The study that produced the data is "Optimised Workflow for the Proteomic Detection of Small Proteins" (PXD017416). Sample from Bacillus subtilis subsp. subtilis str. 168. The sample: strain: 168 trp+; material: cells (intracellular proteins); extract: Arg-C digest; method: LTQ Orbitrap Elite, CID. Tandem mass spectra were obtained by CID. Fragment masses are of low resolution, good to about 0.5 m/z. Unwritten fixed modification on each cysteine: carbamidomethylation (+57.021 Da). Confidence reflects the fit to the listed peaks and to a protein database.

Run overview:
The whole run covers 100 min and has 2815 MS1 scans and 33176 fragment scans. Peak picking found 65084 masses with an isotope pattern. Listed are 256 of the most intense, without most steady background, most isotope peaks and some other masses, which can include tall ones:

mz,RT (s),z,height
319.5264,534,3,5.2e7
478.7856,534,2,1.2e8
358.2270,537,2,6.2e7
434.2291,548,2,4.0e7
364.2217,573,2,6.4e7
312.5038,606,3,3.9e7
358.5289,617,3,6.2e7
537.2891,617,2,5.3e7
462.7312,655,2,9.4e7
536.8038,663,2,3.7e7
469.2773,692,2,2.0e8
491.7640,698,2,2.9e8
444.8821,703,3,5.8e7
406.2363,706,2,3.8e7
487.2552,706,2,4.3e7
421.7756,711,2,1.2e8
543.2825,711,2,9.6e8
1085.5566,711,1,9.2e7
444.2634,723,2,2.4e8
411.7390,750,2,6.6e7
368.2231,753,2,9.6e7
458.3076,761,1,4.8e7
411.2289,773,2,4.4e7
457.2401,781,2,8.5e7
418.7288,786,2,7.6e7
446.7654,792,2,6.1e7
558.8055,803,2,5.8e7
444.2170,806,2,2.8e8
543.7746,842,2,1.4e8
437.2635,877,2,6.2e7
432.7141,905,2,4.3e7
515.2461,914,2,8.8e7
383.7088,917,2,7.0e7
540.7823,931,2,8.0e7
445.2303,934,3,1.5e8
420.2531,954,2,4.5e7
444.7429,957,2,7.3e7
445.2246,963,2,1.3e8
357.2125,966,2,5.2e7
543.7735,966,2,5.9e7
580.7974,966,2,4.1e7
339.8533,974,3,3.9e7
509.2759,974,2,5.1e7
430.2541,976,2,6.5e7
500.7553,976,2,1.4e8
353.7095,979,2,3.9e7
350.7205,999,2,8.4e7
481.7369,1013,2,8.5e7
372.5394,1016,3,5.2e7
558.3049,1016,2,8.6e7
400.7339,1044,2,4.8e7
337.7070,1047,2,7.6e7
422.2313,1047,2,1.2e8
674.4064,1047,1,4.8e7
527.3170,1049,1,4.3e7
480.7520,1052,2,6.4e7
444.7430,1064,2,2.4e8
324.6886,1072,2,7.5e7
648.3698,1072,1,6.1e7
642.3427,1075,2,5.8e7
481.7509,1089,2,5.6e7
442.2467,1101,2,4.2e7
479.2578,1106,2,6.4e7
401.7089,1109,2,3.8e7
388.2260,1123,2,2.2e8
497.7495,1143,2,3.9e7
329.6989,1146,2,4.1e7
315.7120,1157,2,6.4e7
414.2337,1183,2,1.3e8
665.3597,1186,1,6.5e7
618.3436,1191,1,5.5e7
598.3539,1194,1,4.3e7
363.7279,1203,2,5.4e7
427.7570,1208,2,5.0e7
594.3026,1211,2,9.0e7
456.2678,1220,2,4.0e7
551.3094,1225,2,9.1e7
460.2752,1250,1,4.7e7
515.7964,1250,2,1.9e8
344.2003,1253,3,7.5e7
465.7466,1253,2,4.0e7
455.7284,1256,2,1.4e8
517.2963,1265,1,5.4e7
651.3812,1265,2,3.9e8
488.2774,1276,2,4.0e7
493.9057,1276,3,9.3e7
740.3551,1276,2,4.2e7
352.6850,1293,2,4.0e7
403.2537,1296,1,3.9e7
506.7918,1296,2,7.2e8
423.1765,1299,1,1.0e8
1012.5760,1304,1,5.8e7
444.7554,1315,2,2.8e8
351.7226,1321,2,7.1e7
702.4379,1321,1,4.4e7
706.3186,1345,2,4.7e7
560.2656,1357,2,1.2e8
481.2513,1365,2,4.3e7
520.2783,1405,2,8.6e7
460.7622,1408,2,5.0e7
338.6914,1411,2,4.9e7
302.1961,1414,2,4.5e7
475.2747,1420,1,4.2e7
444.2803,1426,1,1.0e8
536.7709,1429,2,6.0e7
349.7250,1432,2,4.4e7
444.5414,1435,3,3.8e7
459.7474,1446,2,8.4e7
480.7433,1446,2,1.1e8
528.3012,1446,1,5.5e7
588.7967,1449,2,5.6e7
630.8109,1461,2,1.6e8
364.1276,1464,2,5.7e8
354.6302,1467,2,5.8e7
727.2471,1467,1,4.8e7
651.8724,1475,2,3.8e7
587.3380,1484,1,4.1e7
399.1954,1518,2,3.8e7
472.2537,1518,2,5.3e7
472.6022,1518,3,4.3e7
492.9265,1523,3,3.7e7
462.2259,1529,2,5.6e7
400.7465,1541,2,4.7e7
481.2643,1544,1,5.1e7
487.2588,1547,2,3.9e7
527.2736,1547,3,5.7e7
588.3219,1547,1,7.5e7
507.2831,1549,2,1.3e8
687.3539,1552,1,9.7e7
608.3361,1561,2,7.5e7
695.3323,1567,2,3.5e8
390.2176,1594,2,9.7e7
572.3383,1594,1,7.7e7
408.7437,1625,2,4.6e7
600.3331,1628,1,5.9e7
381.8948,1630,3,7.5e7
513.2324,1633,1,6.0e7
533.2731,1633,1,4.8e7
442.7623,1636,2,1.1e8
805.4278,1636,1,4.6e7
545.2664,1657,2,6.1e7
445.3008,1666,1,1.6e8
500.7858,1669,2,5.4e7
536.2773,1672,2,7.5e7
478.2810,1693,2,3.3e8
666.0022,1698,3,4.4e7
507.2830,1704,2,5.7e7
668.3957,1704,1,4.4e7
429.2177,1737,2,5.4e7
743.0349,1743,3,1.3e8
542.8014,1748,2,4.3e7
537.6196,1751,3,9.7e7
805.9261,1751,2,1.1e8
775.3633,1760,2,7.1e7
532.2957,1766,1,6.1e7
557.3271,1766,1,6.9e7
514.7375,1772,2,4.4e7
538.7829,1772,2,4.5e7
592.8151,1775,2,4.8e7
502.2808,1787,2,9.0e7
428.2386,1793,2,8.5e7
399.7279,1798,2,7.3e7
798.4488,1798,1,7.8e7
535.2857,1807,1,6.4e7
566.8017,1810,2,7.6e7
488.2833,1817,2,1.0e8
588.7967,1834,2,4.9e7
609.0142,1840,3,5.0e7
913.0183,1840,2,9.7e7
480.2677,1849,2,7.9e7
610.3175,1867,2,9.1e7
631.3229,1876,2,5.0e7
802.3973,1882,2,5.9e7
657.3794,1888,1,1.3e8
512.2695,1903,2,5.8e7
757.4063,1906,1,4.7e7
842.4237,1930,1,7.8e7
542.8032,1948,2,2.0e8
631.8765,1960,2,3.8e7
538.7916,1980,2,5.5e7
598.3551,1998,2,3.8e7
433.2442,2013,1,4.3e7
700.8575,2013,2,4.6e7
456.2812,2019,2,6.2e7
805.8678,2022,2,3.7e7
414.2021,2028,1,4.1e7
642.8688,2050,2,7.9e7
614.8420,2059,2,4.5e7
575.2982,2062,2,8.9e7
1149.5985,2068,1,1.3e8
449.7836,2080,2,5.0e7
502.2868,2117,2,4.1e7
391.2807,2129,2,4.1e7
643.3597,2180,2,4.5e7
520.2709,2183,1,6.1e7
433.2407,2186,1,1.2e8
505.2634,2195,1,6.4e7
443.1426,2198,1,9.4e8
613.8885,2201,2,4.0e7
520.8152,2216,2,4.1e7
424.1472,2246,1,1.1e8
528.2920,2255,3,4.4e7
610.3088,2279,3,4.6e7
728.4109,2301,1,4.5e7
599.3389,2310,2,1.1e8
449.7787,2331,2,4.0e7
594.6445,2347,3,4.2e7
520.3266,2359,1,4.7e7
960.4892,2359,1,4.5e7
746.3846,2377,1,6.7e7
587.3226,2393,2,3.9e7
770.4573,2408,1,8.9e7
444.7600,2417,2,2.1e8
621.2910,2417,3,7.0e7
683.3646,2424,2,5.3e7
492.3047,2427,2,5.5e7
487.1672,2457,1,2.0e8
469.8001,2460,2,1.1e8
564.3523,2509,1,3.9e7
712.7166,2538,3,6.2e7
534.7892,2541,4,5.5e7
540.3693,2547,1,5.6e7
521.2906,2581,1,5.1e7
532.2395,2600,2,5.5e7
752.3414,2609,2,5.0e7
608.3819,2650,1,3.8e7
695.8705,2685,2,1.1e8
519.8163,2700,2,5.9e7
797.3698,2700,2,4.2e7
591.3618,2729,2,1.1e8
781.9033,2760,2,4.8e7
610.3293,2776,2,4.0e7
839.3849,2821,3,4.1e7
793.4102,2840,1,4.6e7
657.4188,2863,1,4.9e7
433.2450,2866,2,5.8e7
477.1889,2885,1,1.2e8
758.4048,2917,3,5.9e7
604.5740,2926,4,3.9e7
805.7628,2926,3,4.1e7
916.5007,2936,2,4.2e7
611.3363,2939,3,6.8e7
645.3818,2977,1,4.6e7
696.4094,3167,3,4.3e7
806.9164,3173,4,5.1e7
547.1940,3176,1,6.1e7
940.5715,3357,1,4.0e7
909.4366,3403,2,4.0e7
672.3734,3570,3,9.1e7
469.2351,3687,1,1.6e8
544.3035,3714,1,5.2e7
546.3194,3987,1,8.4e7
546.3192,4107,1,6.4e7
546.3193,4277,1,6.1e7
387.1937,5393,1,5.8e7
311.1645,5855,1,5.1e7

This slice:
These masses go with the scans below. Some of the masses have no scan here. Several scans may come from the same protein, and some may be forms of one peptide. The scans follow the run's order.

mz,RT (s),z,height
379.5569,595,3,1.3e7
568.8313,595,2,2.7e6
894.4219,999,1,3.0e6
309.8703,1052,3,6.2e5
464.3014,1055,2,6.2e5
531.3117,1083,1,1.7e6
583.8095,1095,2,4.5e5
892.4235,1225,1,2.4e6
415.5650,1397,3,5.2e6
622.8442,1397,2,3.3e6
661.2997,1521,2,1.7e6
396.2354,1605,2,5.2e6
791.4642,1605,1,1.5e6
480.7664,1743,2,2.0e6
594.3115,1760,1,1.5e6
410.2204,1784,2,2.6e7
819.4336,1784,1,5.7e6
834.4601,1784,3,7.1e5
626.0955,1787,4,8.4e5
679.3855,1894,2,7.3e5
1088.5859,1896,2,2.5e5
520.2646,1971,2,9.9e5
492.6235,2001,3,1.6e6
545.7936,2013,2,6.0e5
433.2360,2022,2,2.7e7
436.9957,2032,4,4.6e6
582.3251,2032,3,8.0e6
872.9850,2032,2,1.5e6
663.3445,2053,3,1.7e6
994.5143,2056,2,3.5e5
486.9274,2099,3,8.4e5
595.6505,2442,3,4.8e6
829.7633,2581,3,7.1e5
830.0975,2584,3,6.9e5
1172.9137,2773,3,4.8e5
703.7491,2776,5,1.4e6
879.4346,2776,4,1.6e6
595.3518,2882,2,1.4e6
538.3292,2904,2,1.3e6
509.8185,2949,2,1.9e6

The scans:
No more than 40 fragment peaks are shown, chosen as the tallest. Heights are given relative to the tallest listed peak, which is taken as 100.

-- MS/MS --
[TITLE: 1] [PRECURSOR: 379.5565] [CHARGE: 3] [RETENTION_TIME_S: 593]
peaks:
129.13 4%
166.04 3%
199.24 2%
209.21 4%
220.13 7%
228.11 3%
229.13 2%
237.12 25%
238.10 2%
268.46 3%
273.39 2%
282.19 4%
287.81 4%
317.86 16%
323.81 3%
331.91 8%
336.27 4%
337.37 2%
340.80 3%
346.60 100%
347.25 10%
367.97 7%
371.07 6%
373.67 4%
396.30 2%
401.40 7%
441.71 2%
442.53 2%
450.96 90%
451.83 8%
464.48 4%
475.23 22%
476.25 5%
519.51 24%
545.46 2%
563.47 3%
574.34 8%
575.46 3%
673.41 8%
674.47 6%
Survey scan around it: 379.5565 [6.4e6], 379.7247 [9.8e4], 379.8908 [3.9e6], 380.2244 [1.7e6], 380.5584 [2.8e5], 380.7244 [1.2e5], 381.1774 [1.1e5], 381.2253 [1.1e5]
What each peak is: a2 at 209.21, b2 at 237.12, b5^2 at 282.19, y5^2 at 287.81, b6^2 at 331.91, b3 at 336.27, y9^3 at 346.60, y7^2 at 401.40, y8^2 at 450.96, b4 at 464.48, y4 at 475.23, y4+i at 476.25, y9^2 at 519.51, b5 at 563.47, y5 at 574.34, y5+i at 575.46, y6 at 673.41
Sequence: VHVKVVEGNR
Reliability: firm, 99%
Alternative assignments: -
Source protein: Large ribosomal subunit protein bL19 (rplS, O31742)

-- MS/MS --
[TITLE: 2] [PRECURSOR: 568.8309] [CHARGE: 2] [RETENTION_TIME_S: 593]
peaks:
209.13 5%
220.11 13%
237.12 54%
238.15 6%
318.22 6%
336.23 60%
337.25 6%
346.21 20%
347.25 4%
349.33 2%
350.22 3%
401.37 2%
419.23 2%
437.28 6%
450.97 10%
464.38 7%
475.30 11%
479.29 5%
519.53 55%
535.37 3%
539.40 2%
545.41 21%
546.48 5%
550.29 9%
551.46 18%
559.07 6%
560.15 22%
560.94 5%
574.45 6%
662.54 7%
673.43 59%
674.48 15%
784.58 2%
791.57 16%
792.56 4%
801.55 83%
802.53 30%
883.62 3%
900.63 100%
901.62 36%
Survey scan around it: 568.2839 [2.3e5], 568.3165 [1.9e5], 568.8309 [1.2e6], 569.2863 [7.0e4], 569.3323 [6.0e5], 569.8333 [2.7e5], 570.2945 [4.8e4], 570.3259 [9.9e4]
Same neutral mass as scan 1, in a different charge state and at about the same time. Shared peaks include scan 1's b3, b4, y4, y5, y6, y7^2, y8^2 and y9^2.
What each peak is: a2 at 209.13, b2 at 237.12, b3-H2O at 318.22, b3 at 336.23, y3 at 346.21, y7^2 at 401.37, y8^2 at 450.97, b4 at 464.38, y4 at 475.30, y9^2 at 519.53, b5-H2O at 545.41, precursor-H2O^2 at 560.15, y5 at 574.45, b6 at 662.54, y6 at 673.43, y6+i at 674.48, y7-NH3 at 784.58, b7 at 791.57, b7+i at 792.56, y7 at 801.55, y7+i at 802.53, y8-NH3 at 883.62, y8 at 900.63, y8+i at 901.62
Sequence: VHVKVVEGNR
Reliability: firm, 99%
Alternative assignments: -
Source protein: Large ribosomal subunit protein bL19 (rplS, O31742)

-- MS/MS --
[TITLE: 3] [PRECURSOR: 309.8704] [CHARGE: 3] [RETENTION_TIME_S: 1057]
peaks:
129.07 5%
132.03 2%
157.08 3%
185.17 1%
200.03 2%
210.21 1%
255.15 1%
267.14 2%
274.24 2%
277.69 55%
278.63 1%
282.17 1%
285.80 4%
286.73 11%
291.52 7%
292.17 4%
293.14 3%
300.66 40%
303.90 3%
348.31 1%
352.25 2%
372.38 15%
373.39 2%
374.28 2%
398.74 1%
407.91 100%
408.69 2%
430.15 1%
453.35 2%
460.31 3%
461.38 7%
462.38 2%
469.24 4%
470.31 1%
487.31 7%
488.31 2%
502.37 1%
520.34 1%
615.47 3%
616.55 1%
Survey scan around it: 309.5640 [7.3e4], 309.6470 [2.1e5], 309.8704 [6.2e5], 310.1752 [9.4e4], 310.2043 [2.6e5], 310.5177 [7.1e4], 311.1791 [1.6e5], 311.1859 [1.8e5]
What each peak is: y6^2 at 372.38, y7^2 at 407.91, y5 at 615.47, y5+i at 616.55
Sequence: IAKIEVVR
Reliability: firm, 99%
Alternative assignments: -
Source protein: Large ribosomal subunit protein bL19 (rplS, O31742)

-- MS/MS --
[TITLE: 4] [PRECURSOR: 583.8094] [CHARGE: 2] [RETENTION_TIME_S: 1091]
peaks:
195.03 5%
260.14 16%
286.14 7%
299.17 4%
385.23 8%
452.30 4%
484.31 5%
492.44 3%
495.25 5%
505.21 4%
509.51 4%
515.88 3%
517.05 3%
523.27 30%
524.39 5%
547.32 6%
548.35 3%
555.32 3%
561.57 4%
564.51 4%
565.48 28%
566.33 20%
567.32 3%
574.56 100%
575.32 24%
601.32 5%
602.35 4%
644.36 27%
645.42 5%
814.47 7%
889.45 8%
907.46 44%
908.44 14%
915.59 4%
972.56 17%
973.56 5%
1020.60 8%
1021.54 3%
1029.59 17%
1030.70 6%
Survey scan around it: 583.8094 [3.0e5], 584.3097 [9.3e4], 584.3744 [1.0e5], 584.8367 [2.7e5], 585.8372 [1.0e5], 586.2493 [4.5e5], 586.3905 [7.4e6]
What each peak is: b2 at 195.03, y2 at 260.14, a6 at 495.25, b6-H2O at 505.21, b6 at 523.27, b6+i at 524.39, y5 at 547.32, precursor-H2O^2 at 574.56, y6 at 644.36, y6+i at 645.42, y8 at 814.47, b10-H2O at 889.45, b10 at 907.46, b10+i at 908.44, y9 at 915.59, y10 at 972.56, y10+i at 973.56, b11 at 1020.60, b11+i at 1021.54, y11 at 1029.59, y11+i at 1030.70
Sequence: HGGTGIPTADIK
Reliability: firm, 99%
Alternative assignments: -
Source protein: Probable fructose-bisphosphate aldolase (fbaA, P13243)

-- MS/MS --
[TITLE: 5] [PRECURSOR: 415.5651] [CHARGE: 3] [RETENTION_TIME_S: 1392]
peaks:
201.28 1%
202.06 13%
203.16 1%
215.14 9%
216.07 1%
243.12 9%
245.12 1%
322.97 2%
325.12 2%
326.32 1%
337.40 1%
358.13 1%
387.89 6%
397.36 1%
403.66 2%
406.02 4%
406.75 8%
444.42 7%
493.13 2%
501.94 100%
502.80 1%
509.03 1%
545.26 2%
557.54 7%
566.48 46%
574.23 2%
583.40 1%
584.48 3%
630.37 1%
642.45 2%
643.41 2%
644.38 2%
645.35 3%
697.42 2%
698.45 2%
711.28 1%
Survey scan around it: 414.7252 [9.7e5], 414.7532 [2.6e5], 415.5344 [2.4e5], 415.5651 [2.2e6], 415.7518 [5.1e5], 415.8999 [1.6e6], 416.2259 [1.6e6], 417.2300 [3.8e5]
What each peak is: a2 at 215.14, b2 at 243.12, y6^2 at 387.89, y7^2 at 444.42, y8^2 at 501.94, y9-H2O^2 at 557.54, y9^2 at 566.48
Sequence: IEDITKEQLR
Reliability: firm, 99%
Alternative assignments: -
Source protein: Large ribosomal subunit protein bL19 (rplS, O31742)

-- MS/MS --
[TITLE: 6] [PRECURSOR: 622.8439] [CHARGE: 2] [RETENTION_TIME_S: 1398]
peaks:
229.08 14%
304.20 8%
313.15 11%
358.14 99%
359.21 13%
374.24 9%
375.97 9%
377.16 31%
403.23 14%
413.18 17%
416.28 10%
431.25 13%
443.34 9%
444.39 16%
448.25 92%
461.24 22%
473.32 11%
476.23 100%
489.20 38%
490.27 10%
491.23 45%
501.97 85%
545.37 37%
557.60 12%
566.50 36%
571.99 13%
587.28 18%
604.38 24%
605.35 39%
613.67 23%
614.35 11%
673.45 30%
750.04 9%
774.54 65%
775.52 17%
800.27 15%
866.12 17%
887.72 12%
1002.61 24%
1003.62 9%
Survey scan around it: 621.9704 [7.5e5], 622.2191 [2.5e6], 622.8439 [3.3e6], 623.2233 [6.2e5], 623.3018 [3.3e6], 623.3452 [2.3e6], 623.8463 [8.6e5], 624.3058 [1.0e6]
Same neutral mass as scan 5, at another charge and at about the same time. Shared peaks include that scan's y7^2, y8^2 and y9^2.
What each peak is: b3 at 358.14, b3+i at 359.21, y3 at 416.28, a4 at 443.34, y7^2 at 444.39, y8^2 at 501.97, y4 at 545.37, y9^2 at 566.50, y5 at 673.45, y6 at 774.54, y6+i at 775.52, y7 at 887.72, y8 at 1002.61, y8+i at 1003.62
Sequence: IEDITKEQLR
Reliability: firm, 99%
Alternative assignments: -
Source protein: Large ribosomal subunit protein bL19 (rplS, O31742)

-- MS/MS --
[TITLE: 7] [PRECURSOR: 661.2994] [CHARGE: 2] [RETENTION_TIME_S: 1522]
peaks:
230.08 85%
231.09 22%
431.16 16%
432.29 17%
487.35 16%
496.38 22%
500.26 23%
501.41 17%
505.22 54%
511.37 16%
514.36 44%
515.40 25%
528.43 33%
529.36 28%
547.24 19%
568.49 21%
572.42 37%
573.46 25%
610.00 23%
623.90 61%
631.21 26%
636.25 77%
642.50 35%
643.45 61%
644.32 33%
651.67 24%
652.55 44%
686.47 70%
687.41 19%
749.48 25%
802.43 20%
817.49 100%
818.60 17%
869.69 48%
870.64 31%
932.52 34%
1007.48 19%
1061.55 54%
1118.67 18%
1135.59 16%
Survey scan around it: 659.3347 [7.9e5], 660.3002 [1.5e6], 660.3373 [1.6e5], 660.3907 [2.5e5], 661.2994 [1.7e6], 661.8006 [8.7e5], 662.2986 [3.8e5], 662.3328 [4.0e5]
What each peak is: y5 at 505.22, y10^2 at 568.49, b11^2 at 623.90, y6 at 636.25, precursor-H2O^2 at 652.55, b6 at 686.47, b6+i at 687.41, y7 at 749.48, b7 at 817.49, b7+i at 818.60, b8 at 932.52, y9 at 1007.48, b9 at 1061.55, b10 at 1118.67, y10 at 1135.59
Sequence: SVKEEIMDEGQG
Reliability: firm, 99%
Alternative assignments: -
Source protein: Extracellular matrix regulatory protein A (remA, Q7WY72)

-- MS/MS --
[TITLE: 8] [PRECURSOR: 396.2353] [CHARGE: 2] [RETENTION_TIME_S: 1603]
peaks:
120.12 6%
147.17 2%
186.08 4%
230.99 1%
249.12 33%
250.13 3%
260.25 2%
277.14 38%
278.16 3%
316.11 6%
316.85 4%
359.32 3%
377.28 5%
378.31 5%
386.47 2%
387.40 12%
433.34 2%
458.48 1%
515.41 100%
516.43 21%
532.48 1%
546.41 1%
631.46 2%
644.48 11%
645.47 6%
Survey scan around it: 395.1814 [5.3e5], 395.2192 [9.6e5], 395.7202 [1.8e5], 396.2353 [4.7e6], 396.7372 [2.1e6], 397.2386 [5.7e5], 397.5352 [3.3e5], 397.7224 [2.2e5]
What each peak is: y1 at 147.17, a2 at 249.12, y2 at 260.25, b2 at 277.14, b3-H2O at 316.11, y3 at 359.32, precursor-H2O^2 at 387.40, b4 at 433.34, y5 at 515.41, y5+i at 516.43, y6 at 644.48, b6 at 645.47
Sequence: FEGVVIK
Reliability: firm, 99%
Alternative assignments: -
Source protein: Large ribosomal subunit protein bL19 (rplS, O31742)

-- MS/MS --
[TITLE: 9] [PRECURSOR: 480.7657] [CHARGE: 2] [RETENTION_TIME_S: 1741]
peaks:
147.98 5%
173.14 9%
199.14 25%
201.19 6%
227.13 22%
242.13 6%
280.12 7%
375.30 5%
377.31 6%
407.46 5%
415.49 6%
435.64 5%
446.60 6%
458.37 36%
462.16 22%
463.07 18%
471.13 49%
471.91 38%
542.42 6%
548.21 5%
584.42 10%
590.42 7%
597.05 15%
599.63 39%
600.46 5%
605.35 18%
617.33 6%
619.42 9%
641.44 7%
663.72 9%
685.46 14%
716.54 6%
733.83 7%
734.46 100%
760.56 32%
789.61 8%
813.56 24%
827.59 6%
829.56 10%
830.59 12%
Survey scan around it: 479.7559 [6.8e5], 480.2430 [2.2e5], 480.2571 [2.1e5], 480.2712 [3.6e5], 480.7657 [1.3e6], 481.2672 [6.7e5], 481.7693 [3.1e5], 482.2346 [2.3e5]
What each peak is: y1 at 147.98, a2 at 199.14, b2 at 227.13, y3 at 377.31, b5 at 584.42, y5 at 605.35, b6 at 685.46, y6-H2O at 716.54, y6 at 734.46, b7 at 813.56, y7-H2O at 829.56
Sequence: LIEDITKE
Reliability: firm, 99%
Alternative assignments: -
Source protein: Large ribosomal subunit protein bL19 (rplS, O31742)

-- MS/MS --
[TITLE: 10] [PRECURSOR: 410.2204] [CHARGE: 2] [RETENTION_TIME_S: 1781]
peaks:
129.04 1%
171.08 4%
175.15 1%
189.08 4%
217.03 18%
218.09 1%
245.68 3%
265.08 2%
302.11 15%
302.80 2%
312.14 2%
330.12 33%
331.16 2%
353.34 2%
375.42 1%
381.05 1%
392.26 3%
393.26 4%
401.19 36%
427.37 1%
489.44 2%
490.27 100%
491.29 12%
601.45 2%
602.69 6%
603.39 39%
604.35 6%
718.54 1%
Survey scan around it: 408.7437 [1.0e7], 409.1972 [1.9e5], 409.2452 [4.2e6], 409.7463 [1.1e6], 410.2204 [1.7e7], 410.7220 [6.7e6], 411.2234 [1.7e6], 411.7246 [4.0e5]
What each peak is: a2 at 189.08, b2 at 217.03, y4^2 at 245.68, a3 at 302.11, b3 at 330.12, y3 at 393.26, precursor-H2O^2 at 401.19, y4 at 490.27, y4+i at 491.29, y5 at 603.39, y5+i at 604.35
Sequence: TDLPAFR
Reliability: firm, 99%
Alternative assignments: -
Source protein: Large ribosomal subunit protein bL19 (rplS, O31742)

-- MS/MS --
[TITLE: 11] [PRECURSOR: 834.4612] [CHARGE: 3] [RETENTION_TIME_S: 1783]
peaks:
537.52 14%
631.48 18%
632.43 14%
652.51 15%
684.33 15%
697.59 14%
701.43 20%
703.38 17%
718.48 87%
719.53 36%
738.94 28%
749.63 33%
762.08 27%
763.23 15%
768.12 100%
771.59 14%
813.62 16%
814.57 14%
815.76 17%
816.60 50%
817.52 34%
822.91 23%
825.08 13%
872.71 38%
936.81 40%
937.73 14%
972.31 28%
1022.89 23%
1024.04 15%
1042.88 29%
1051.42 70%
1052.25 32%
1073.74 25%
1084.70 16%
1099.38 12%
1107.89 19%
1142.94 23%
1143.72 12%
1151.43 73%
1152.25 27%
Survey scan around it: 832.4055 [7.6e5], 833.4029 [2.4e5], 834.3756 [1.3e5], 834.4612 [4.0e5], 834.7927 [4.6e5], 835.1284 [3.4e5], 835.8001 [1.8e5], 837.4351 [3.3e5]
What each peak is: y10^2 at 537.52, y6 at 631.48, y12^2 at 652.51, y7-NH3 or y20^3 at 701.43, y7 at 718.48, y7+i at 719.53, y21^3 at 738.94, y22^3 at 768.12, y8-H2O at 813.62, y16^2 at 872.71, y17^2 at 936.81, y18^2 at 972.31, y19^2 at 1022.89, y20^2 at 1051.42, y10 at 1073.74, b11 at 1084.70, y21^2 at 1107.89, y22^2 at 1151.43
Sequence: SISLGTAKINVNTENQISSAKAVR
Reliability: firm, 99%
Alternative assignments: -
Source protein: Probable fructose-bisphosphate aldolase (fbaA, P13243)

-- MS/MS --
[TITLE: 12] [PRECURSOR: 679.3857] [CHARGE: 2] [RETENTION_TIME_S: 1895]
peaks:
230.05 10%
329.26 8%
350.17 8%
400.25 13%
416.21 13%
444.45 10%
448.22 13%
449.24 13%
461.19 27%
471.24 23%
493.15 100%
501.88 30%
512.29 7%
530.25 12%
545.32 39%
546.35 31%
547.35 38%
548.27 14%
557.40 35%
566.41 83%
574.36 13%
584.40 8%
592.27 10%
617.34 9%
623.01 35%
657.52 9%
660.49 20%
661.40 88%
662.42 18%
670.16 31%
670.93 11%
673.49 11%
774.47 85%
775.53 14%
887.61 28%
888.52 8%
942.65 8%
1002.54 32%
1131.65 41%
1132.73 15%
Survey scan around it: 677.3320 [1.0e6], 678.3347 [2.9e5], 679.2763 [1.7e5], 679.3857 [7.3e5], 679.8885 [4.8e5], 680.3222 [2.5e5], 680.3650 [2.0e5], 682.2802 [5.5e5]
Against scan 5, this peptide measures about 113.08 Da heavier. The peaks in common include that scan's y7^2, y8^2 and y9^2.
What each peak is: y3 at 416.21, y7^2 at 444.45, b4 at 471.24, y8^2 at 501.88, y4 at 545.32, y9^2 at 566.41, b5 at 584.40, y10^2 at 623.01, precursor-H2O^2 at 670.16, y5 at 673.49, y6 at 774.47, y6+i at 775.53, y7 at 887.61, y7+i at 888.52, b8 at 942.65, y8 at 1002.54, y9 at 1131.65, y9+i at 1132.73
Sequence: LIEDITKEQLR
Reliability: firm, 99%
Alternative assignments: -
Source protein: Large ribosomal subunit protein bL19 (rplS, O31742)

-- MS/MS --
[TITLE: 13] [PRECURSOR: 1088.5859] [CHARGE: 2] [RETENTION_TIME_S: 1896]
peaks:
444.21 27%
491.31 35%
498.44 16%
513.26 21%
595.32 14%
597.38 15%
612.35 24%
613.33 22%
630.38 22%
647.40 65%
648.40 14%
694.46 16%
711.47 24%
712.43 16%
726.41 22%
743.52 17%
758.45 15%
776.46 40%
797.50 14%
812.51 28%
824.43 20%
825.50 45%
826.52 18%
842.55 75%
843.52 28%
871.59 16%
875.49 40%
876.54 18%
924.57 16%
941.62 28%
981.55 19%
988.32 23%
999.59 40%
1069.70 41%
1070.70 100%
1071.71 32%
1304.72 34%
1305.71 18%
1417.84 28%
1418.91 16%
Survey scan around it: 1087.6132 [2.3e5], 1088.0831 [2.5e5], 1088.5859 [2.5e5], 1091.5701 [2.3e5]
What each peak is: b7-H2O at 612.35, b7 at 630.38, b8 at 758.45, b9 at 871.59, y19^2 at 988.32, y12 at 1304.72, y12+i at 1305.71, y13 at 1417.84, y13+i at 1418.91
Sequence: SISLGTAKINVNTENQISSAK at M+1
Reliability: fair, 80%
Alternative assignments: -
Source protein: Probable fructose-bisphosphate aldolase (fbaA, P13243), if the peptide is right

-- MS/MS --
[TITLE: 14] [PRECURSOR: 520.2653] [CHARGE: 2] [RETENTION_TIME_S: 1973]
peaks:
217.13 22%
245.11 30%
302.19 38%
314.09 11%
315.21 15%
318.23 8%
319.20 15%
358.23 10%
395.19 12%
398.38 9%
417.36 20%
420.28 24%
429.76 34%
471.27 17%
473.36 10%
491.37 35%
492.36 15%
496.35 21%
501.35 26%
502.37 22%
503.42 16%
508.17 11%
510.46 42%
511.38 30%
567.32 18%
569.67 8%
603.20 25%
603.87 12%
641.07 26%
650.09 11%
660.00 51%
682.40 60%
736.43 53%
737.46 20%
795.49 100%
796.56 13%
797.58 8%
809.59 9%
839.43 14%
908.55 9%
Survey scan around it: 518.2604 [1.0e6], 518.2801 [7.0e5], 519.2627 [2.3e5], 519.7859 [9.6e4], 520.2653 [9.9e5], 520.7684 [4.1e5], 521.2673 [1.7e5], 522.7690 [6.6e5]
What each peak is: a2 at 217.13, b2 at 245.11, b3 at 358.23, y3 at 395.19, y7^2 at 398.38, b4 at 473.36, y4 at 496.35, y5 at 567.32, y6 at 682.40, y7 at 795.49, y7+i at 796.56, y8 at 908.55
Sequence: MLIDATYGR
Reliability: firm, 99%
Alternative assignments: -
Source protein: Extracellular matrix regulatory protein A (remA, Q7WY72)

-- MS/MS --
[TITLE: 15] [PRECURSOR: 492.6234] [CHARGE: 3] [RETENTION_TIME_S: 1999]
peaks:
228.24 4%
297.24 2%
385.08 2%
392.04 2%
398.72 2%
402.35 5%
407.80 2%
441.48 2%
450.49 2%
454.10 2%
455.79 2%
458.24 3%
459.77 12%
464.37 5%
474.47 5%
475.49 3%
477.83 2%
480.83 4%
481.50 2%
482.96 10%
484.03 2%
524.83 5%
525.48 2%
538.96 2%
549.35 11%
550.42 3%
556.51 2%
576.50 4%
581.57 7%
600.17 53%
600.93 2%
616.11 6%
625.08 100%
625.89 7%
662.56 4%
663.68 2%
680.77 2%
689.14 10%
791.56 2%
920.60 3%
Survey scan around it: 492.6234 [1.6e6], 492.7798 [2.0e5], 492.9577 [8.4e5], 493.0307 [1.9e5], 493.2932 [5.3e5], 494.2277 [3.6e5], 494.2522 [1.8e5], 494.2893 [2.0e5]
What each peak is: b2 at 228.24, y3 at 402.35, y11^3 at 459.77, b8^2 at 464.37, y8^2 at 524.83, y4 at 549.35, y4+i at 550.42, b5 at 556.51, y9^2 at 581.57, y10^2 at 625.08, y5 at 662.56, y5+i at 663.68, y11^2 at 689.14, y6 at 791.56, y7 at 920.60
Sequence: VKSLKEELFNLR
Reliability: firm, 99%
Alternative assignments: -
Source protein: Large ribosomal subunit protein uL29 (rpmC, P12873)

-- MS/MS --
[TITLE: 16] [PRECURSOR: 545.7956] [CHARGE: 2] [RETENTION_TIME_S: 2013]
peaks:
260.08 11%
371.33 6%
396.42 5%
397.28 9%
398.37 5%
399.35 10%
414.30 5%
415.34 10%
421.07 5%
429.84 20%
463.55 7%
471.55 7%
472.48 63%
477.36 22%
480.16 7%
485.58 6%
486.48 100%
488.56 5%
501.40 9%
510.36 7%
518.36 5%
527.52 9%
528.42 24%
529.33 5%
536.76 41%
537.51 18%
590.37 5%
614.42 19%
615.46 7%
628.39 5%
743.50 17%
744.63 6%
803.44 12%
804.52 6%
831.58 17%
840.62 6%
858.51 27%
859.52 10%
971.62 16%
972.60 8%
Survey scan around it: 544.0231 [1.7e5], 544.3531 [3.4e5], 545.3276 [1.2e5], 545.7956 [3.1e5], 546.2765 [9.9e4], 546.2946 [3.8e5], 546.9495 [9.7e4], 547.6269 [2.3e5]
What each peak is: b2 at 260.08, b3-NH3 at 371.33, b7^2 at 429.84, y4 at 477.36, b8^2 at 486.48, b4 at 501.40, precursor-H2O^2 at 536.76, y5 at 590.37, b5 at 614.42, b5+i at 615.46, b6 at 743.50, b6+i at 744.63, y7 at 831.58, b7-H2O at 840.62, b7 at 858.51, b7+i at 859.52, b8 at 971.62, b8+i at 972.60
Sequence: MQKLIEDIT
Reliability: firm, 99%
Alternative assignments: -
Source protein: Large ribosomal subunit protein bL19 (rplS, O31742)

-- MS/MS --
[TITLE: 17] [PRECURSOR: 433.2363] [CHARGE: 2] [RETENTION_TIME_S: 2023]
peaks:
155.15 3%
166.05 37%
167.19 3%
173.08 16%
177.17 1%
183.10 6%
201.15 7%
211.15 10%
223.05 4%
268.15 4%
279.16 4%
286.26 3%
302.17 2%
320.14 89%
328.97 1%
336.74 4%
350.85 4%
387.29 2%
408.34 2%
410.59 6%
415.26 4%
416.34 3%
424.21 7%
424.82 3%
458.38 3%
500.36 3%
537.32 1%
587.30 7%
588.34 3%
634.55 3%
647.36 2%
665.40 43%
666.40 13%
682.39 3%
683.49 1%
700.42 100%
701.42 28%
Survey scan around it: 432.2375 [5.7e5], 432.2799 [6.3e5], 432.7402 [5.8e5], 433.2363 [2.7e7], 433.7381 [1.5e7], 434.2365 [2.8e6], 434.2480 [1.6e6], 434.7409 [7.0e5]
What each peak is: y1 at 166.05, a2 at 173.08, b2-H2O at 183.10, b2 at 201.15, y2 at 279.16, precursor-H2O^2 at 424.21, b4 at 458.38, b5 at 587.30, b5+i at 588.34, y5-H2O at 647.36, y5 at 665.40, y5+i at 666.40, b6-H2O at 682.39, b6 at 700.42, b6+i at 701.42
Sequence: SLKEELF
Reliability: firm, 99%
Alternative assignments: -
Source protein: Large ribosomal subunit protein uL29 (rpmC, P12873)

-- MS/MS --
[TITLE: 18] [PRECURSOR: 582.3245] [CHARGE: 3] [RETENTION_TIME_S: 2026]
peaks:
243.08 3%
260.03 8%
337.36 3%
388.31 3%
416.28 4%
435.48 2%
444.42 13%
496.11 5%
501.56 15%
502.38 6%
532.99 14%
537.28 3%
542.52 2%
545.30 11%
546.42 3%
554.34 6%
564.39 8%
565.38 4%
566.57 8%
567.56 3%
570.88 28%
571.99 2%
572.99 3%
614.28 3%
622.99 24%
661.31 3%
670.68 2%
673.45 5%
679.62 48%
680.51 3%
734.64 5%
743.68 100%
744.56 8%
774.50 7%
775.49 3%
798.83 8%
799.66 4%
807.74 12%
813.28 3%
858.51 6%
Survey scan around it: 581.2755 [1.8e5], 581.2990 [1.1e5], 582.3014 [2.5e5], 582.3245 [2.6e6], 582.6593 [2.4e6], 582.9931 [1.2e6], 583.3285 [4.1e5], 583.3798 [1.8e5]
Relative to scan 12, this peptide measures about 387.19 Da heavier. Recurring here: scan 12's y3, y4, y5, y6, y7^2, y9^2 and y10^2. Shifted by that mass: scan 12's b4 to 858.51 (b7 here).
What each peak is: b3 at 388.31, y3 at 416.28, y7^2 at 444.42, y13-H2O^3 or y13-NH3^3 at 532.99, y4 at 545.30, y4+i at 546.42, y9^2 at 566.57, y10^2 at 622.99, y5 at 673.45, y11^2 at 679.62, y12^2 at 743.68, y6 at 774.50, y6+i at 775.49, y13^2 at 807.74, b7 at 858.51
Sequence: MQKLIEDITKEQLR
Reliability: firm, 99%
Alternative assignments: -
Source protein: Large ribosomal subunit protein bL19 (rplS, O31742)

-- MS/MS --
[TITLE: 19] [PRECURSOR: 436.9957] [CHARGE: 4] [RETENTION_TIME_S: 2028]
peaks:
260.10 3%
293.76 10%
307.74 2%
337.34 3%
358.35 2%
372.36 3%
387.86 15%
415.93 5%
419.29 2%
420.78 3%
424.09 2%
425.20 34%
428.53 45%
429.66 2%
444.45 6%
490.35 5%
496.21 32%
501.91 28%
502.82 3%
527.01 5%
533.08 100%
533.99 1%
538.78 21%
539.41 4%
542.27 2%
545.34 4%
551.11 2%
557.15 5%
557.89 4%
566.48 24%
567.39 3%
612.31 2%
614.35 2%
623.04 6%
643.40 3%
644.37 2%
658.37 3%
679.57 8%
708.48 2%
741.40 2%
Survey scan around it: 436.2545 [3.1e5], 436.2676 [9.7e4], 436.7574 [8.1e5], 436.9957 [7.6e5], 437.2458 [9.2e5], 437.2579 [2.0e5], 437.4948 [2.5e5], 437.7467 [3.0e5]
Relative to scan 12, this peptide measures about 387.20 Da heavier. Shared peaks include scan 12's y4, y8^2 and y9^2.
What each peak is: b2 at 260.10, y6^2 or b3 at 387.86, y12^3 at 496.21, y8^2 at 501.91, y13^3 at 538.78, y4 at 545.34, y9^2 at 566.48
Sequence: MQKLIEDITKEQLR
Reliability: firm, 99%
Alternative assignments: -
Source protein: Large ribosomal subunit protein bL19 (rplS, O31742)

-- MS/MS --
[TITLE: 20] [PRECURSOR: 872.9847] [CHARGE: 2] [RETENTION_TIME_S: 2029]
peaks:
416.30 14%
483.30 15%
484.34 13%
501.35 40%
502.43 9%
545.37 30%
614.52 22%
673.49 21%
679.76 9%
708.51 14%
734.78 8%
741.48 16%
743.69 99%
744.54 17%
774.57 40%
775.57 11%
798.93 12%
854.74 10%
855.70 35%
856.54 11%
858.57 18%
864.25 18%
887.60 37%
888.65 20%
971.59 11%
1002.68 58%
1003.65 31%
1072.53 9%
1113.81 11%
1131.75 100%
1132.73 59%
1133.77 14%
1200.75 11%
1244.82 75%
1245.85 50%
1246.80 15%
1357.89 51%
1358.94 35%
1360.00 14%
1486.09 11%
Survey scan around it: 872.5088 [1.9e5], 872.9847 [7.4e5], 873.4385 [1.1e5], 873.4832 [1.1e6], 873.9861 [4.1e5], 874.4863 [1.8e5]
The same neutral mass as scan 18, at another charge and at about the same time. Shared peaks include that scan's b7, y3, y4, y5, y6 and y11^2.
What each peak is: y3 at 416.30, b4-H2O at 483.30, b4 at 501.35, b4+i at 502.43, y4 at 545.37, b5 at 614.52, y5 at 673.49, y11^2 at 679.76, y12-H2O^2 at 734.78, y12^2 or b6 at 743.69, y6 at 774.57, y6+i at 775.57, b7 at 858.57, precursor-H2O^2 at 864.25, y7 at 887.60, y7+i at 888.65, b8 at 971.59, y8 at 1002.68, y8+i at 1003.65, y9 at 1131.75, y9+i at 1132.73, b10 at 1200.75, y10 at 1244.82, y10+i at 1245.85, y11 at 1357.89, y11+i at 1358.94, y12 at 1486.09
Sequence: MQKLIEDITKEQLR
Reliability: firm, 99%
Alternative assignments: -
Source protein: Large ribosomal subunit protein bL19 (rplS, O31742)

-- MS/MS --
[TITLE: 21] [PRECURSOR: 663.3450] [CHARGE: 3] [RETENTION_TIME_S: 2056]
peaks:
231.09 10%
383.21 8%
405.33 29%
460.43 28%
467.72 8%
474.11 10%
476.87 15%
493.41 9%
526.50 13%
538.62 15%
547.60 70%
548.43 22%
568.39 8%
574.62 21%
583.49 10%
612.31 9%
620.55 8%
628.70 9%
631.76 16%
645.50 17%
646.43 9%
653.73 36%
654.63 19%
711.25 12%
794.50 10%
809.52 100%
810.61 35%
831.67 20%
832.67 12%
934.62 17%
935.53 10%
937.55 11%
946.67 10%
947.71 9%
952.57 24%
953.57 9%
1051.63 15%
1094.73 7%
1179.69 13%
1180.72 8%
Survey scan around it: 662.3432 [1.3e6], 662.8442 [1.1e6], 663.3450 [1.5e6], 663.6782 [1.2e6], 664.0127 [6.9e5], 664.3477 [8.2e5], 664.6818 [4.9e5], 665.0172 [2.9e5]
What each peak is: y3 at 383.21, y7^2 at 405.33, b9^2 at 476.87, b10^2 at 526.50, b5 at 568.39, y5 at 583.49, y12-H2O^2 at 645.50, y13^2 at 711.25, b7 at 794.50, y7 at 809.52, y7+i at 810.61, y8 at 937.55, b9 at 952.57, b9+i at 953.57, b10 at 1051.63, b11 at 1179.69, b11+i at 1180.72
Sequence: DSDHIILSAVQPETVAHR
Reliability: good, 90%
Alternative assignments: -
Source protein: Extracellular matrix regulatory protein A (remA, Q7WY72)

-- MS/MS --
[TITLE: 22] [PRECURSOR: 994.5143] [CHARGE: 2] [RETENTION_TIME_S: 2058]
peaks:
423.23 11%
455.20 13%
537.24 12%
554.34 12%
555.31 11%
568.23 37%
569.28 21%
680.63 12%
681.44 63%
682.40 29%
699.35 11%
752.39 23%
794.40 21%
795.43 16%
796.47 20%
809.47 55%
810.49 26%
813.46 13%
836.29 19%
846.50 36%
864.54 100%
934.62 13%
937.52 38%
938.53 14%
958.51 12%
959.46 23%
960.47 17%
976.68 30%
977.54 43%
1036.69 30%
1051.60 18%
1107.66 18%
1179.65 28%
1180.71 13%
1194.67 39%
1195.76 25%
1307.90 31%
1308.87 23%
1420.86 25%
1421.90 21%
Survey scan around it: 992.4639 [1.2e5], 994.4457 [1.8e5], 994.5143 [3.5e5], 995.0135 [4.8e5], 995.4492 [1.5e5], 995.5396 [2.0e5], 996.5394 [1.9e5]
The same neutral mass as scan 21, in a different charge state and at about the same time. The peaks in common include scan 21's b5, b7, b10, b11, y7 and y8.
What each peak is: b4 at 455.20, y10^2 at 554.34, b5 at 568.23, b6 at 681.44, b6+i at 682.40, b7 at 794.40, y7 at 809.47, y7+i at 810.49, y15^2 at 836.29, y8 at 937.52, y8+i at 938.53, y9 at 1036.69, b10 at 1051.60, y10 at 1107.66, b11 at 1179.65, b11+i at 1180.71, y11 at 1194.67, y11+i at 1195.76, y12 at 1307.90, y12+i at 1308.87, y13 at 1420.86, y13+i at 1421.90
Sequence: DSDHIILSAVQPETVAHR
Reliability: firm, 99%
Alternative assignments: -
Source protein: Extracellular matrix regulatory protein A (remA, Q7WY72)

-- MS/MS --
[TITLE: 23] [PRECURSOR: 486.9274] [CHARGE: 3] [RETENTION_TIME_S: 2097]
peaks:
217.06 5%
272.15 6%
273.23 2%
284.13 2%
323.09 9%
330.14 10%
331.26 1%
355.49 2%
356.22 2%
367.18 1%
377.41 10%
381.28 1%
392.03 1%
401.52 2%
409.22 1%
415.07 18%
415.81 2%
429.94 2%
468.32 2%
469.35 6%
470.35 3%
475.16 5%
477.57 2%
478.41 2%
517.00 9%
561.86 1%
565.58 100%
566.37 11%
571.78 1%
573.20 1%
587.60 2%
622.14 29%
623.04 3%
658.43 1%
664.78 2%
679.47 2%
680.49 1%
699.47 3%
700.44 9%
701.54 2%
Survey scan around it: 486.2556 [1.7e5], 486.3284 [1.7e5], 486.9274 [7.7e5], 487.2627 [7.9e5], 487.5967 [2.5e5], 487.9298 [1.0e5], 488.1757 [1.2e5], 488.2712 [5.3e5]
Compared with scan 10, this peptide measures about 639.33 Da heavier. The peaks in common include scan 10's b2 and b3. Moved by the same mass, divided by the ion's charge: scan 10's y4^2 to 565.58 (y10^2 here).
What each peak is: b2 at 217.06, b6^2 at 323.09, b3 at 330.14, y10^3 at 377.41, b7^2 at 401.52, y11^3 at 415.07, b9-H2O^2 at 469.35, y9^2 at 517.00, y10^2 at 565.58, y11^2 at 622.14, y12^2 at 679.47
Sequence: TDLPAFRPGDTLR
Reliability: firm, 99%
Alternative assignments: -
Source protein: Large ribosomal subunit protein bL19 (rplS, O31742)

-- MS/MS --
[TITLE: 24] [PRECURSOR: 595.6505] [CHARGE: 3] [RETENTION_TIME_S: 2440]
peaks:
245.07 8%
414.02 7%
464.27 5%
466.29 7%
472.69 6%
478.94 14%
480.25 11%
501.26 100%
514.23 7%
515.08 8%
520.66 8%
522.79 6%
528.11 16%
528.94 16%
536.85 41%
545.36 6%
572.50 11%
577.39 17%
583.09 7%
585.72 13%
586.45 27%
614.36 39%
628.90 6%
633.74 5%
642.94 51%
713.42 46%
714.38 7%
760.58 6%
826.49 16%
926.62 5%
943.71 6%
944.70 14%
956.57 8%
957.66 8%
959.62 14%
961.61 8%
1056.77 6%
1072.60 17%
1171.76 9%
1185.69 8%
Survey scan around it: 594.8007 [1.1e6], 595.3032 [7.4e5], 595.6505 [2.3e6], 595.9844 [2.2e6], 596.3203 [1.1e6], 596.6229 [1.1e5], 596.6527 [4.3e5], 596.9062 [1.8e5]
What each peak is: no ion series assigned
Sequence: not identified

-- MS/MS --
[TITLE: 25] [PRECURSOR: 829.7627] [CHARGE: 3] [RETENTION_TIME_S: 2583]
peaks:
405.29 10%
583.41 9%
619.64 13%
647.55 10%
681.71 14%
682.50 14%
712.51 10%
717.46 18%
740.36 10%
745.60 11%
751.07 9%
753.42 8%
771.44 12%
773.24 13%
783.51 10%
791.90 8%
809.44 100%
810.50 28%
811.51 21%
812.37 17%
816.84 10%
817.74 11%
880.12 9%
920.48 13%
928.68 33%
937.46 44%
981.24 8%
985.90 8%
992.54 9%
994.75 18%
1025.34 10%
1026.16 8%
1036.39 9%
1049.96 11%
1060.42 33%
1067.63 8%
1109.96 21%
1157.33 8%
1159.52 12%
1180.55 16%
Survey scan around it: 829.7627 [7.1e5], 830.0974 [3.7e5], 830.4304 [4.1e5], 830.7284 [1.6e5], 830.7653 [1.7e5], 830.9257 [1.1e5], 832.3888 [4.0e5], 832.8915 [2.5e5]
Against scan 22, this peptide measures about 499.25 Da heavier. Recurring here: that scan's y7, y8 and y9. Moved by the same mass: scan 22's b5 to 1067.63 (b10 here), b6 to 1180.55 (b11 here).
What each peak is: y7^2 at 405.29, y5 at 583.41, b12^2 at 647.55, y6 at 712.51, b14-H2O^2 at 717.46, y20^3 at 740.36, y21^3 at 773.24, y7 at 809.44, y7+i at 810.50, y8-NH3 at 920.48, y8 at 937.46, y18^2 or b19-H2O^2 at 994.75, y9 at 1036.39, y19^2 at 1060.42, b10 at 1067.63, y20^2 at 1109.96, b22^2 at 1157.33, y21^2 at 1159.52, b11 at 1180.55
Sequence: AVVVMDSDHIILSAVQPETVAHR
Reliability: good, 90%
Alternative assignments: -
Source protein: Extracellular matrix regulatory protein A (remA, Q7WY72)

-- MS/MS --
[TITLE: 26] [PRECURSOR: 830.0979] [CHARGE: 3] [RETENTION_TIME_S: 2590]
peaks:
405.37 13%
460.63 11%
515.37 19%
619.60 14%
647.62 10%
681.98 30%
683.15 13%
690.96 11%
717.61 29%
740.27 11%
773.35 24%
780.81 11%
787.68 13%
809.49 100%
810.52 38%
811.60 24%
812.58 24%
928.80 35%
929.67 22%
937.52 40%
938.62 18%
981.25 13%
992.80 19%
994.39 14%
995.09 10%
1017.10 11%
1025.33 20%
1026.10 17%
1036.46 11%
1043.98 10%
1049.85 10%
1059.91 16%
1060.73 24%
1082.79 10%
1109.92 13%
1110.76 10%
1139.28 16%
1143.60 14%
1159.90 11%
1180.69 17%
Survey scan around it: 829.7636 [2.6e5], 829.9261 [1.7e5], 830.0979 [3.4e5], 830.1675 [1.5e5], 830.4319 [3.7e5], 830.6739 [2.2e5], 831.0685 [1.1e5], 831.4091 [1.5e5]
Compared with scan 25, the neutral mass is about 1.01 Da heavier. Shared peaks include scan 25's b11, b12^2, y7, y7^2, y19^2 and y21^2.
What each peak is: y7^2 at 405.37, b12^2 at 647.62, b13-H2O^2 at 681.98, b13^2 at 690.96, b14-H2O^2 at 717.61, y7 at 809.49, y7+i at 810.52, y17-H2O^2 at 928.80, y17^2 at 937.52, y18^2 or b19-H2O^2 at 995.09, y19^2 at 1060.73, y21^2 at 1159.90, b11 at 1180.69
Sequence: AVVVMDSDHIILSAVQ[Deamidated]PETVAHR
Reliability: fair, 75%
Alternative assignments: AVVVMDSDHIILSAVQPETVAHR at M+1 - speculative, 5%
Source protein: Extracellular matrix regulatory protein A (remA, Q7WY72)

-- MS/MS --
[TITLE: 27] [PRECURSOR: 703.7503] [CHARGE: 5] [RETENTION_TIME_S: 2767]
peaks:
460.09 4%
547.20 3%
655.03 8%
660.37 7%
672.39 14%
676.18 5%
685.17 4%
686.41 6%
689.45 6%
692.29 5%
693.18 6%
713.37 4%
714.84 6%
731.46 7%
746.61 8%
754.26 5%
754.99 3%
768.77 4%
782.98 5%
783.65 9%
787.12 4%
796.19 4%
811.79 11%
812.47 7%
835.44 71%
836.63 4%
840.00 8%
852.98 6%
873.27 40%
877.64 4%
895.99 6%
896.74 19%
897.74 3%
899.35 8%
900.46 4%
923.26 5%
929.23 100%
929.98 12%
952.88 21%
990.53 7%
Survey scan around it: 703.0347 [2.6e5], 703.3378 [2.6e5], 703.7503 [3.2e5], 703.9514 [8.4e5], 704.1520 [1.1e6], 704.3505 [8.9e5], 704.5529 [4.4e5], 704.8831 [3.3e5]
What each peak is: b5 at 547.20, b6 at 660.37, b7-H2O at 713.37, b7 at 731.46, b23^3 at 783.65, y7 at 835.44, y7+i at 836.63, y24^3 at 873.27, y25^3 at 896.74, b9 at 899.35, b9+i at 900.46, y26^3 at 929.23, y27^3 at 952.88
Sequence: TGIDCLAPALGSVHGPYKGEPNLGFKEMEEIGK
Reliability: good, 90%
Alternative assignments: -
Source protein: Probable fructose-bisphosphate aldolase (fbaA, P13243)

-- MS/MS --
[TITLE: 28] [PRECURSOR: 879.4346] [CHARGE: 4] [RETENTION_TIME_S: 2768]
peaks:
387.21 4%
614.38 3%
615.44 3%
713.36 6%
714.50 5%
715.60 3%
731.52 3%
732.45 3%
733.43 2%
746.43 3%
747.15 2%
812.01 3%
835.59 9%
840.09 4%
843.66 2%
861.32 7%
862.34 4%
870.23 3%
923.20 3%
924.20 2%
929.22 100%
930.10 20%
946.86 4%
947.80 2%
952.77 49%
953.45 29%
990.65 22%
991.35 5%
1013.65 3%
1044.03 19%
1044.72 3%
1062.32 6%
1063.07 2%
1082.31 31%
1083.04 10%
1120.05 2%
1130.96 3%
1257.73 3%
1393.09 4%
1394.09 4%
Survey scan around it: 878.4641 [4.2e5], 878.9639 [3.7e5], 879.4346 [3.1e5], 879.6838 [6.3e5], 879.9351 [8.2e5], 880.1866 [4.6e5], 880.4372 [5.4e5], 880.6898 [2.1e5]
Same neutral mass as scan 27, at another charge and at about the same time. Recurring here: scan 27's b7, y7, y26^3 and y27^3.
What each peak is: b4 at 387.21, b7 at 731.52, y7 at 835.59, y26^3 at 929.22, y27^3 at 952.77, y28^3 at 990.65, y19^2 at 1062.32, y30^3 at 1082.31, y20^2 at 1130.96
Sequence: TGIDCLAPALGSVHGPYKGEPNLGFKEMEEIGK
Reliability: good, 90%
Alternative assignments: -
Source protein: Probable fructose-bisphosphate aldolase (fbaA, P13243)

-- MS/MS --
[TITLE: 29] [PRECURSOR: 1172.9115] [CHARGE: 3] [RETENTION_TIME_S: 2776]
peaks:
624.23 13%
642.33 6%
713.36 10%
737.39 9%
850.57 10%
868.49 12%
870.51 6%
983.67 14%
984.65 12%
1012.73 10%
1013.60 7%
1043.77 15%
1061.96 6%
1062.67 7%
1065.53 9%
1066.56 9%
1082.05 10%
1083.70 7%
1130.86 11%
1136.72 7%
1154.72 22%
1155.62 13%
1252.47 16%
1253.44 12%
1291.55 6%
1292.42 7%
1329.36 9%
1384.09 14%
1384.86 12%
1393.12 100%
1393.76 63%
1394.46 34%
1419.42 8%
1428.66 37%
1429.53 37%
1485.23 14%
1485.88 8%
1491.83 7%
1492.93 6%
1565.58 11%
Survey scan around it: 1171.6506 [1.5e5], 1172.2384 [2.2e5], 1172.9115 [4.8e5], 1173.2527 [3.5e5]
What each peak is: b6-H2O at 642.33, b7-H2O at 713.36, b20^2 at 1012.73, y19^2 at 1062.67, y20^2 at 1130.86, y23^2 at 1252.47, y26^2 at 1393.12, y27^2 at 1428.66, y28^2 at 1485.23, y29^2 at 1565.58
Sequence: TGIDCLAPALGSVHGPYKGEPN[Deamidated]LGFKEMEEIGK at M+1
Reliability: tentative, 55%
Alternative assignments: -
Source protein: Probable fructose-bisphosphate aldolase (fbaA, P13243), if the peptide is right

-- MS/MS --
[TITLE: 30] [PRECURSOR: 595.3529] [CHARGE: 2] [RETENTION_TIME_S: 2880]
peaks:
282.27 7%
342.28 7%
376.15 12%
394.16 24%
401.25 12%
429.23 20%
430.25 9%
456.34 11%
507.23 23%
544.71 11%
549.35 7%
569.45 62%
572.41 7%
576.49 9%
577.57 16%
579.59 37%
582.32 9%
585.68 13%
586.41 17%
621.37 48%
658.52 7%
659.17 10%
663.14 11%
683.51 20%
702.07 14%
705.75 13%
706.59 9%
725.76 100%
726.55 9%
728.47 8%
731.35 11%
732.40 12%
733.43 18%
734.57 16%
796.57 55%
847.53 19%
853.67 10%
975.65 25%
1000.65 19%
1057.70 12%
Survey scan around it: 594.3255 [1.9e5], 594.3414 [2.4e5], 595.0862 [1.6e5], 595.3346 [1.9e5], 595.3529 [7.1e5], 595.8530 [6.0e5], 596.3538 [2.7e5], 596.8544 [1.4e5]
What each peak is: b6^2 at 342.28, y4-H2O at 376.15, y4 at 394.16, b4 at 456.34, y5 at 507.23, b5 at 569.45, precursor-H2O^2 at 586.41, y6 at 621.37, b6 at 683.51, b7 at 796.57, y8 at 847.53, b8 at 853.67, y9 at 975.65, b9 at 1000.65, b10 at 1057.70
Sequence: TIKLINIGFGN
Reliability: firm, 99%
Alternative assignments: -
Source protein: Extracellular matrix regulatory protein A (remA, Q7WY72)

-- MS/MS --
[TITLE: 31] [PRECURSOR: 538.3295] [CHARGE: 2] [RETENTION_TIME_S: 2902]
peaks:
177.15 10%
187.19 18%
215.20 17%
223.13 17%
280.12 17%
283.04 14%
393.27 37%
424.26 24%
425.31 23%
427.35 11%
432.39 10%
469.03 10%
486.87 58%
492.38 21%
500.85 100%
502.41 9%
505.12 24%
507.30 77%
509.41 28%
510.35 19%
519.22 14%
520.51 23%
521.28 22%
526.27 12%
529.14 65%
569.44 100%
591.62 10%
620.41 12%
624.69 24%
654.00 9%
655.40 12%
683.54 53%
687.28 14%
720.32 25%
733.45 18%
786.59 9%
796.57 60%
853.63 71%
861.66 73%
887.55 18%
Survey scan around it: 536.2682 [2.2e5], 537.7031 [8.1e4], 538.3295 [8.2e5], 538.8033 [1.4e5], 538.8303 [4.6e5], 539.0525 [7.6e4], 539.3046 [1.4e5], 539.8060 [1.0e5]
Against scan 30, the neutral mass is about 114.05 Da lighter. The peaks in common include scan 30's b5, b6, b7 and b8. Shifted by that mass: that scan's y4 to 280.12 (y3 here), y5 to 393.27 (y4 here), y6 to 507.30 (y5 here), y8 to 733.45 (y7 here), y9 to 861.66 (y8 here).
What each peak is: a2 at 187.19, b2 at 215.20, y2 at 223.13, y3 at 280.12, y4 at 393.27, b8^2 at 427.35, b9^2 at 500.85, y5 at 507.30, precursor-H2O^2 at 529.14, b5 at 569.44, y6 at 620.41, b6 at 683.54, y7 at 733.45, b7 at 796.57, b8 at 853.63, y8 at 861.66
Sequence: TIKLINIGFG
Reliability: firm, 99%
Alternative assignments: -
Source protein: Extracellular matrix regulatory protein A (remA, Q7WY72)

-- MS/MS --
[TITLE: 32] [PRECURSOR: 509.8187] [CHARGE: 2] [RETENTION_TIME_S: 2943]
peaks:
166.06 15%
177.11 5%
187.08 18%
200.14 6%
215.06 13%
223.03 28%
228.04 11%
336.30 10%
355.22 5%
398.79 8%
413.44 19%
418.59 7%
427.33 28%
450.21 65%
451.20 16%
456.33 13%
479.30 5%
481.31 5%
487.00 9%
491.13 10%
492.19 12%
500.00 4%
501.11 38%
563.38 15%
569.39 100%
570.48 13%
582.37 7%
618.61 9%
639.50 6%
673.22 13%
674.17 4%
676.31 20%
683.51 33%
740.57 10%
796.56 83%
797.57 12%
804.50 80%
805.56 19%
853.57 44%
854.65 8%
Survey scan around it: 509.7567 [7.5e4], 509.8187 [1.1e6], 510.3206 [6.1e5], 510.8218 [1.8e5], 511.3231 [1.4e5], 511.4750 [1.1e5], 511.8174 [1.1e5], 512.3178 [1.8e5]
Relative to scan 31, this peptide measures about 57.02 Da lighter. Recurring here: that scan's b2, b5, b6, b7, b8 and b8^2. Shifted by that mass: that scan's y2 to 166.06 (y1 here), y3 to 223.03 (y2 here), y4 to 336.30 (y3 here), y5 to 450.21 (y4 here), y6 to 563.38 (y5 here).
What each peak is: y1 at 166.06, a2 at 187.08, b2 at 215.06, y2 at 223.03, y3 at 336.30, b7^2 at 398.79, b8^2 at 427.33, y4 at 450.21, y4+i at 451.20, b4 at 456.33, precursor-H2O^2 at 501.11, y5 at 563.38, b5 at 569.39, b5+i at 570.48, y6 at 676.31, b6 at 683.51, b7 at 796.56, b7+i at 797.57, y7 at 804.50, y7+i at 805.56, b8 at 853.57, b8+i at 854.65
Sequence: TIKLINIGF
Reliability: firm, 99%
Alternative assignments: -
Source protein: Extracellular matrix regulatory protein A (remA, Q7WY72)

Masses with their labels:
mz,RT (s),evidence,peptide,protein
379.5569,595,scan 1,VHVKVVEGNR,rplS
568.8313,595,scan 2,VHVKVVEGNR,rplS
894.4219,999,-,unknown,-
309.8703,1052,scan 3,IAKIEVVR,rplS
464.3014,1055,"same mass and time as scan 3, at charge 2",IAKIEVVR,rplS
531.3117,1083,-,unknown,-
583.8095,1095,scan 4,HGGTGIPTADIK,fbaA
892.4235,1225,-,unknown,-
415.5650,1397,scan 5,IEDITKEQLR,rplS
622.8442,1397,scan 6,IEDITKEQLR,rplS
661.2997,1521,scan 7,SVKEEIMDEGQG,remA
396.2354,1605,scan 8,FEGVVIK,rplS
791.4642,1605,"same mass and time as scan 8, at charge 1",FEGVVIK,rplS
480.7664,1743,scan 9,LIEDITKE,rplS
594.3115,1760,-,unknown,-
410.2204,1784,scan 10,TDLPAFR,rplS
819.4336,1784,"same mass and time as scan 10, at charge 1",TDLPAFR,rplS
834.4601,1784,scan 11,SISLGTAKINVNTENQISSAKAVR,fbaA
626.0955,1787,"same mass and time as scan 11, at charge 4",SISLGTAKINVNTENQISSAKAVR,fbaA
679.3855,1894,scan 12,LIEDITKEQLR,rplS
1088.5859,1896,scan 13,SISLGTAKINVNTENQISSAK at M+1 (uncertain),"fbaA, if the peptide is right"
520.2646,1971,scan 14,MLIDATYGR,remA
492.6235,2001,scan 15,VKSLKEELFNLR,rpmC
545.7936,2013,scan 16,MQKLIEDIT,rplS
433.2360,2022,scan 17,SLKEELF,rpmC
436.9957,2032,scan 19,MQKLIEDITKEQLR,rplS
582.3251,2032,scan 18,MQKLIEDITKEQLR,rplS
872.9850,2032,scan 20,MQKLIEDITKEQLR,rplS
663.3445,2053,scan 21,DSDHIILSAVQPETVAHR,remA
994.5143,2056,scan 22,DSDHIILSAVQPETVAHR,remA
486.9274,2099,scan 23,TDLPAFRPGDTLR,rplS
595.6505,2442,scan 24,unknown,-
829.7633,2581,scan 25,AVVVMDSDHIILSAVQPETVAHR,remA
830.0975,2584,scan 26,AVVVMDSDHIILSAVQ[Deamidated]PETVAHR (uncertain),remA
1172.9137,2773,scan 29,TGIDCLAPALGSVHGPYKGEPN[Deamidated]LGFKEMEEIGK at M+1 (uncertain),"fbaA, if the peptide is right"
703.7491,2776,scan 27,TGIDCLAPALGSVHGPYKGEPNLGFKEMEEIGK,fbaA
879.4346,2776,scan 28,TGIDCLAPALGSVHGPYKGEPNLGFKEMEEIGK,fbaA
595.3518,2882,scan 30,TIKLINIGFGN,remA
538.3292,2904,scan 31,TIKLINIGFG,remA
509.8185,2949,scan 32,TIKLINIGF,remA

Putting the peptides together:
- Scans 1, 2, 3, 5, 6, 8, 9, 10, 12, 16, 18, 19, 20 and 23: 10 peptides of Large ribosomal subunit protein bL19 (rplS, O31742). These scans cover residues 1-37, 43-49 and 81-88 of its 115 residues.
- Scans 4, 11, 27 and 28: 3 peptides of Probable fructose-bisphosphate aldolase (fbaA, P13243). These scans cover residues 168-200, 209-220 and 222-245 of its 285 residues. Scans 13 and 29 may belong here too.
- Scans 7, 14, 21, 22, 25, 26, 30, 31 and 32: 7 peptides of Extracellular matrix regulatory protein A (remA, Q7WY72). These scans cover residues 2-12, 42-50, 54-76 and 78-89 of its 89 residues.
- Scans 15 and 17: 2 peptides of Large ribosomal subunit protein uL29 (rpmC, P12873). These scans cover residues 18-29 of its 66 residues.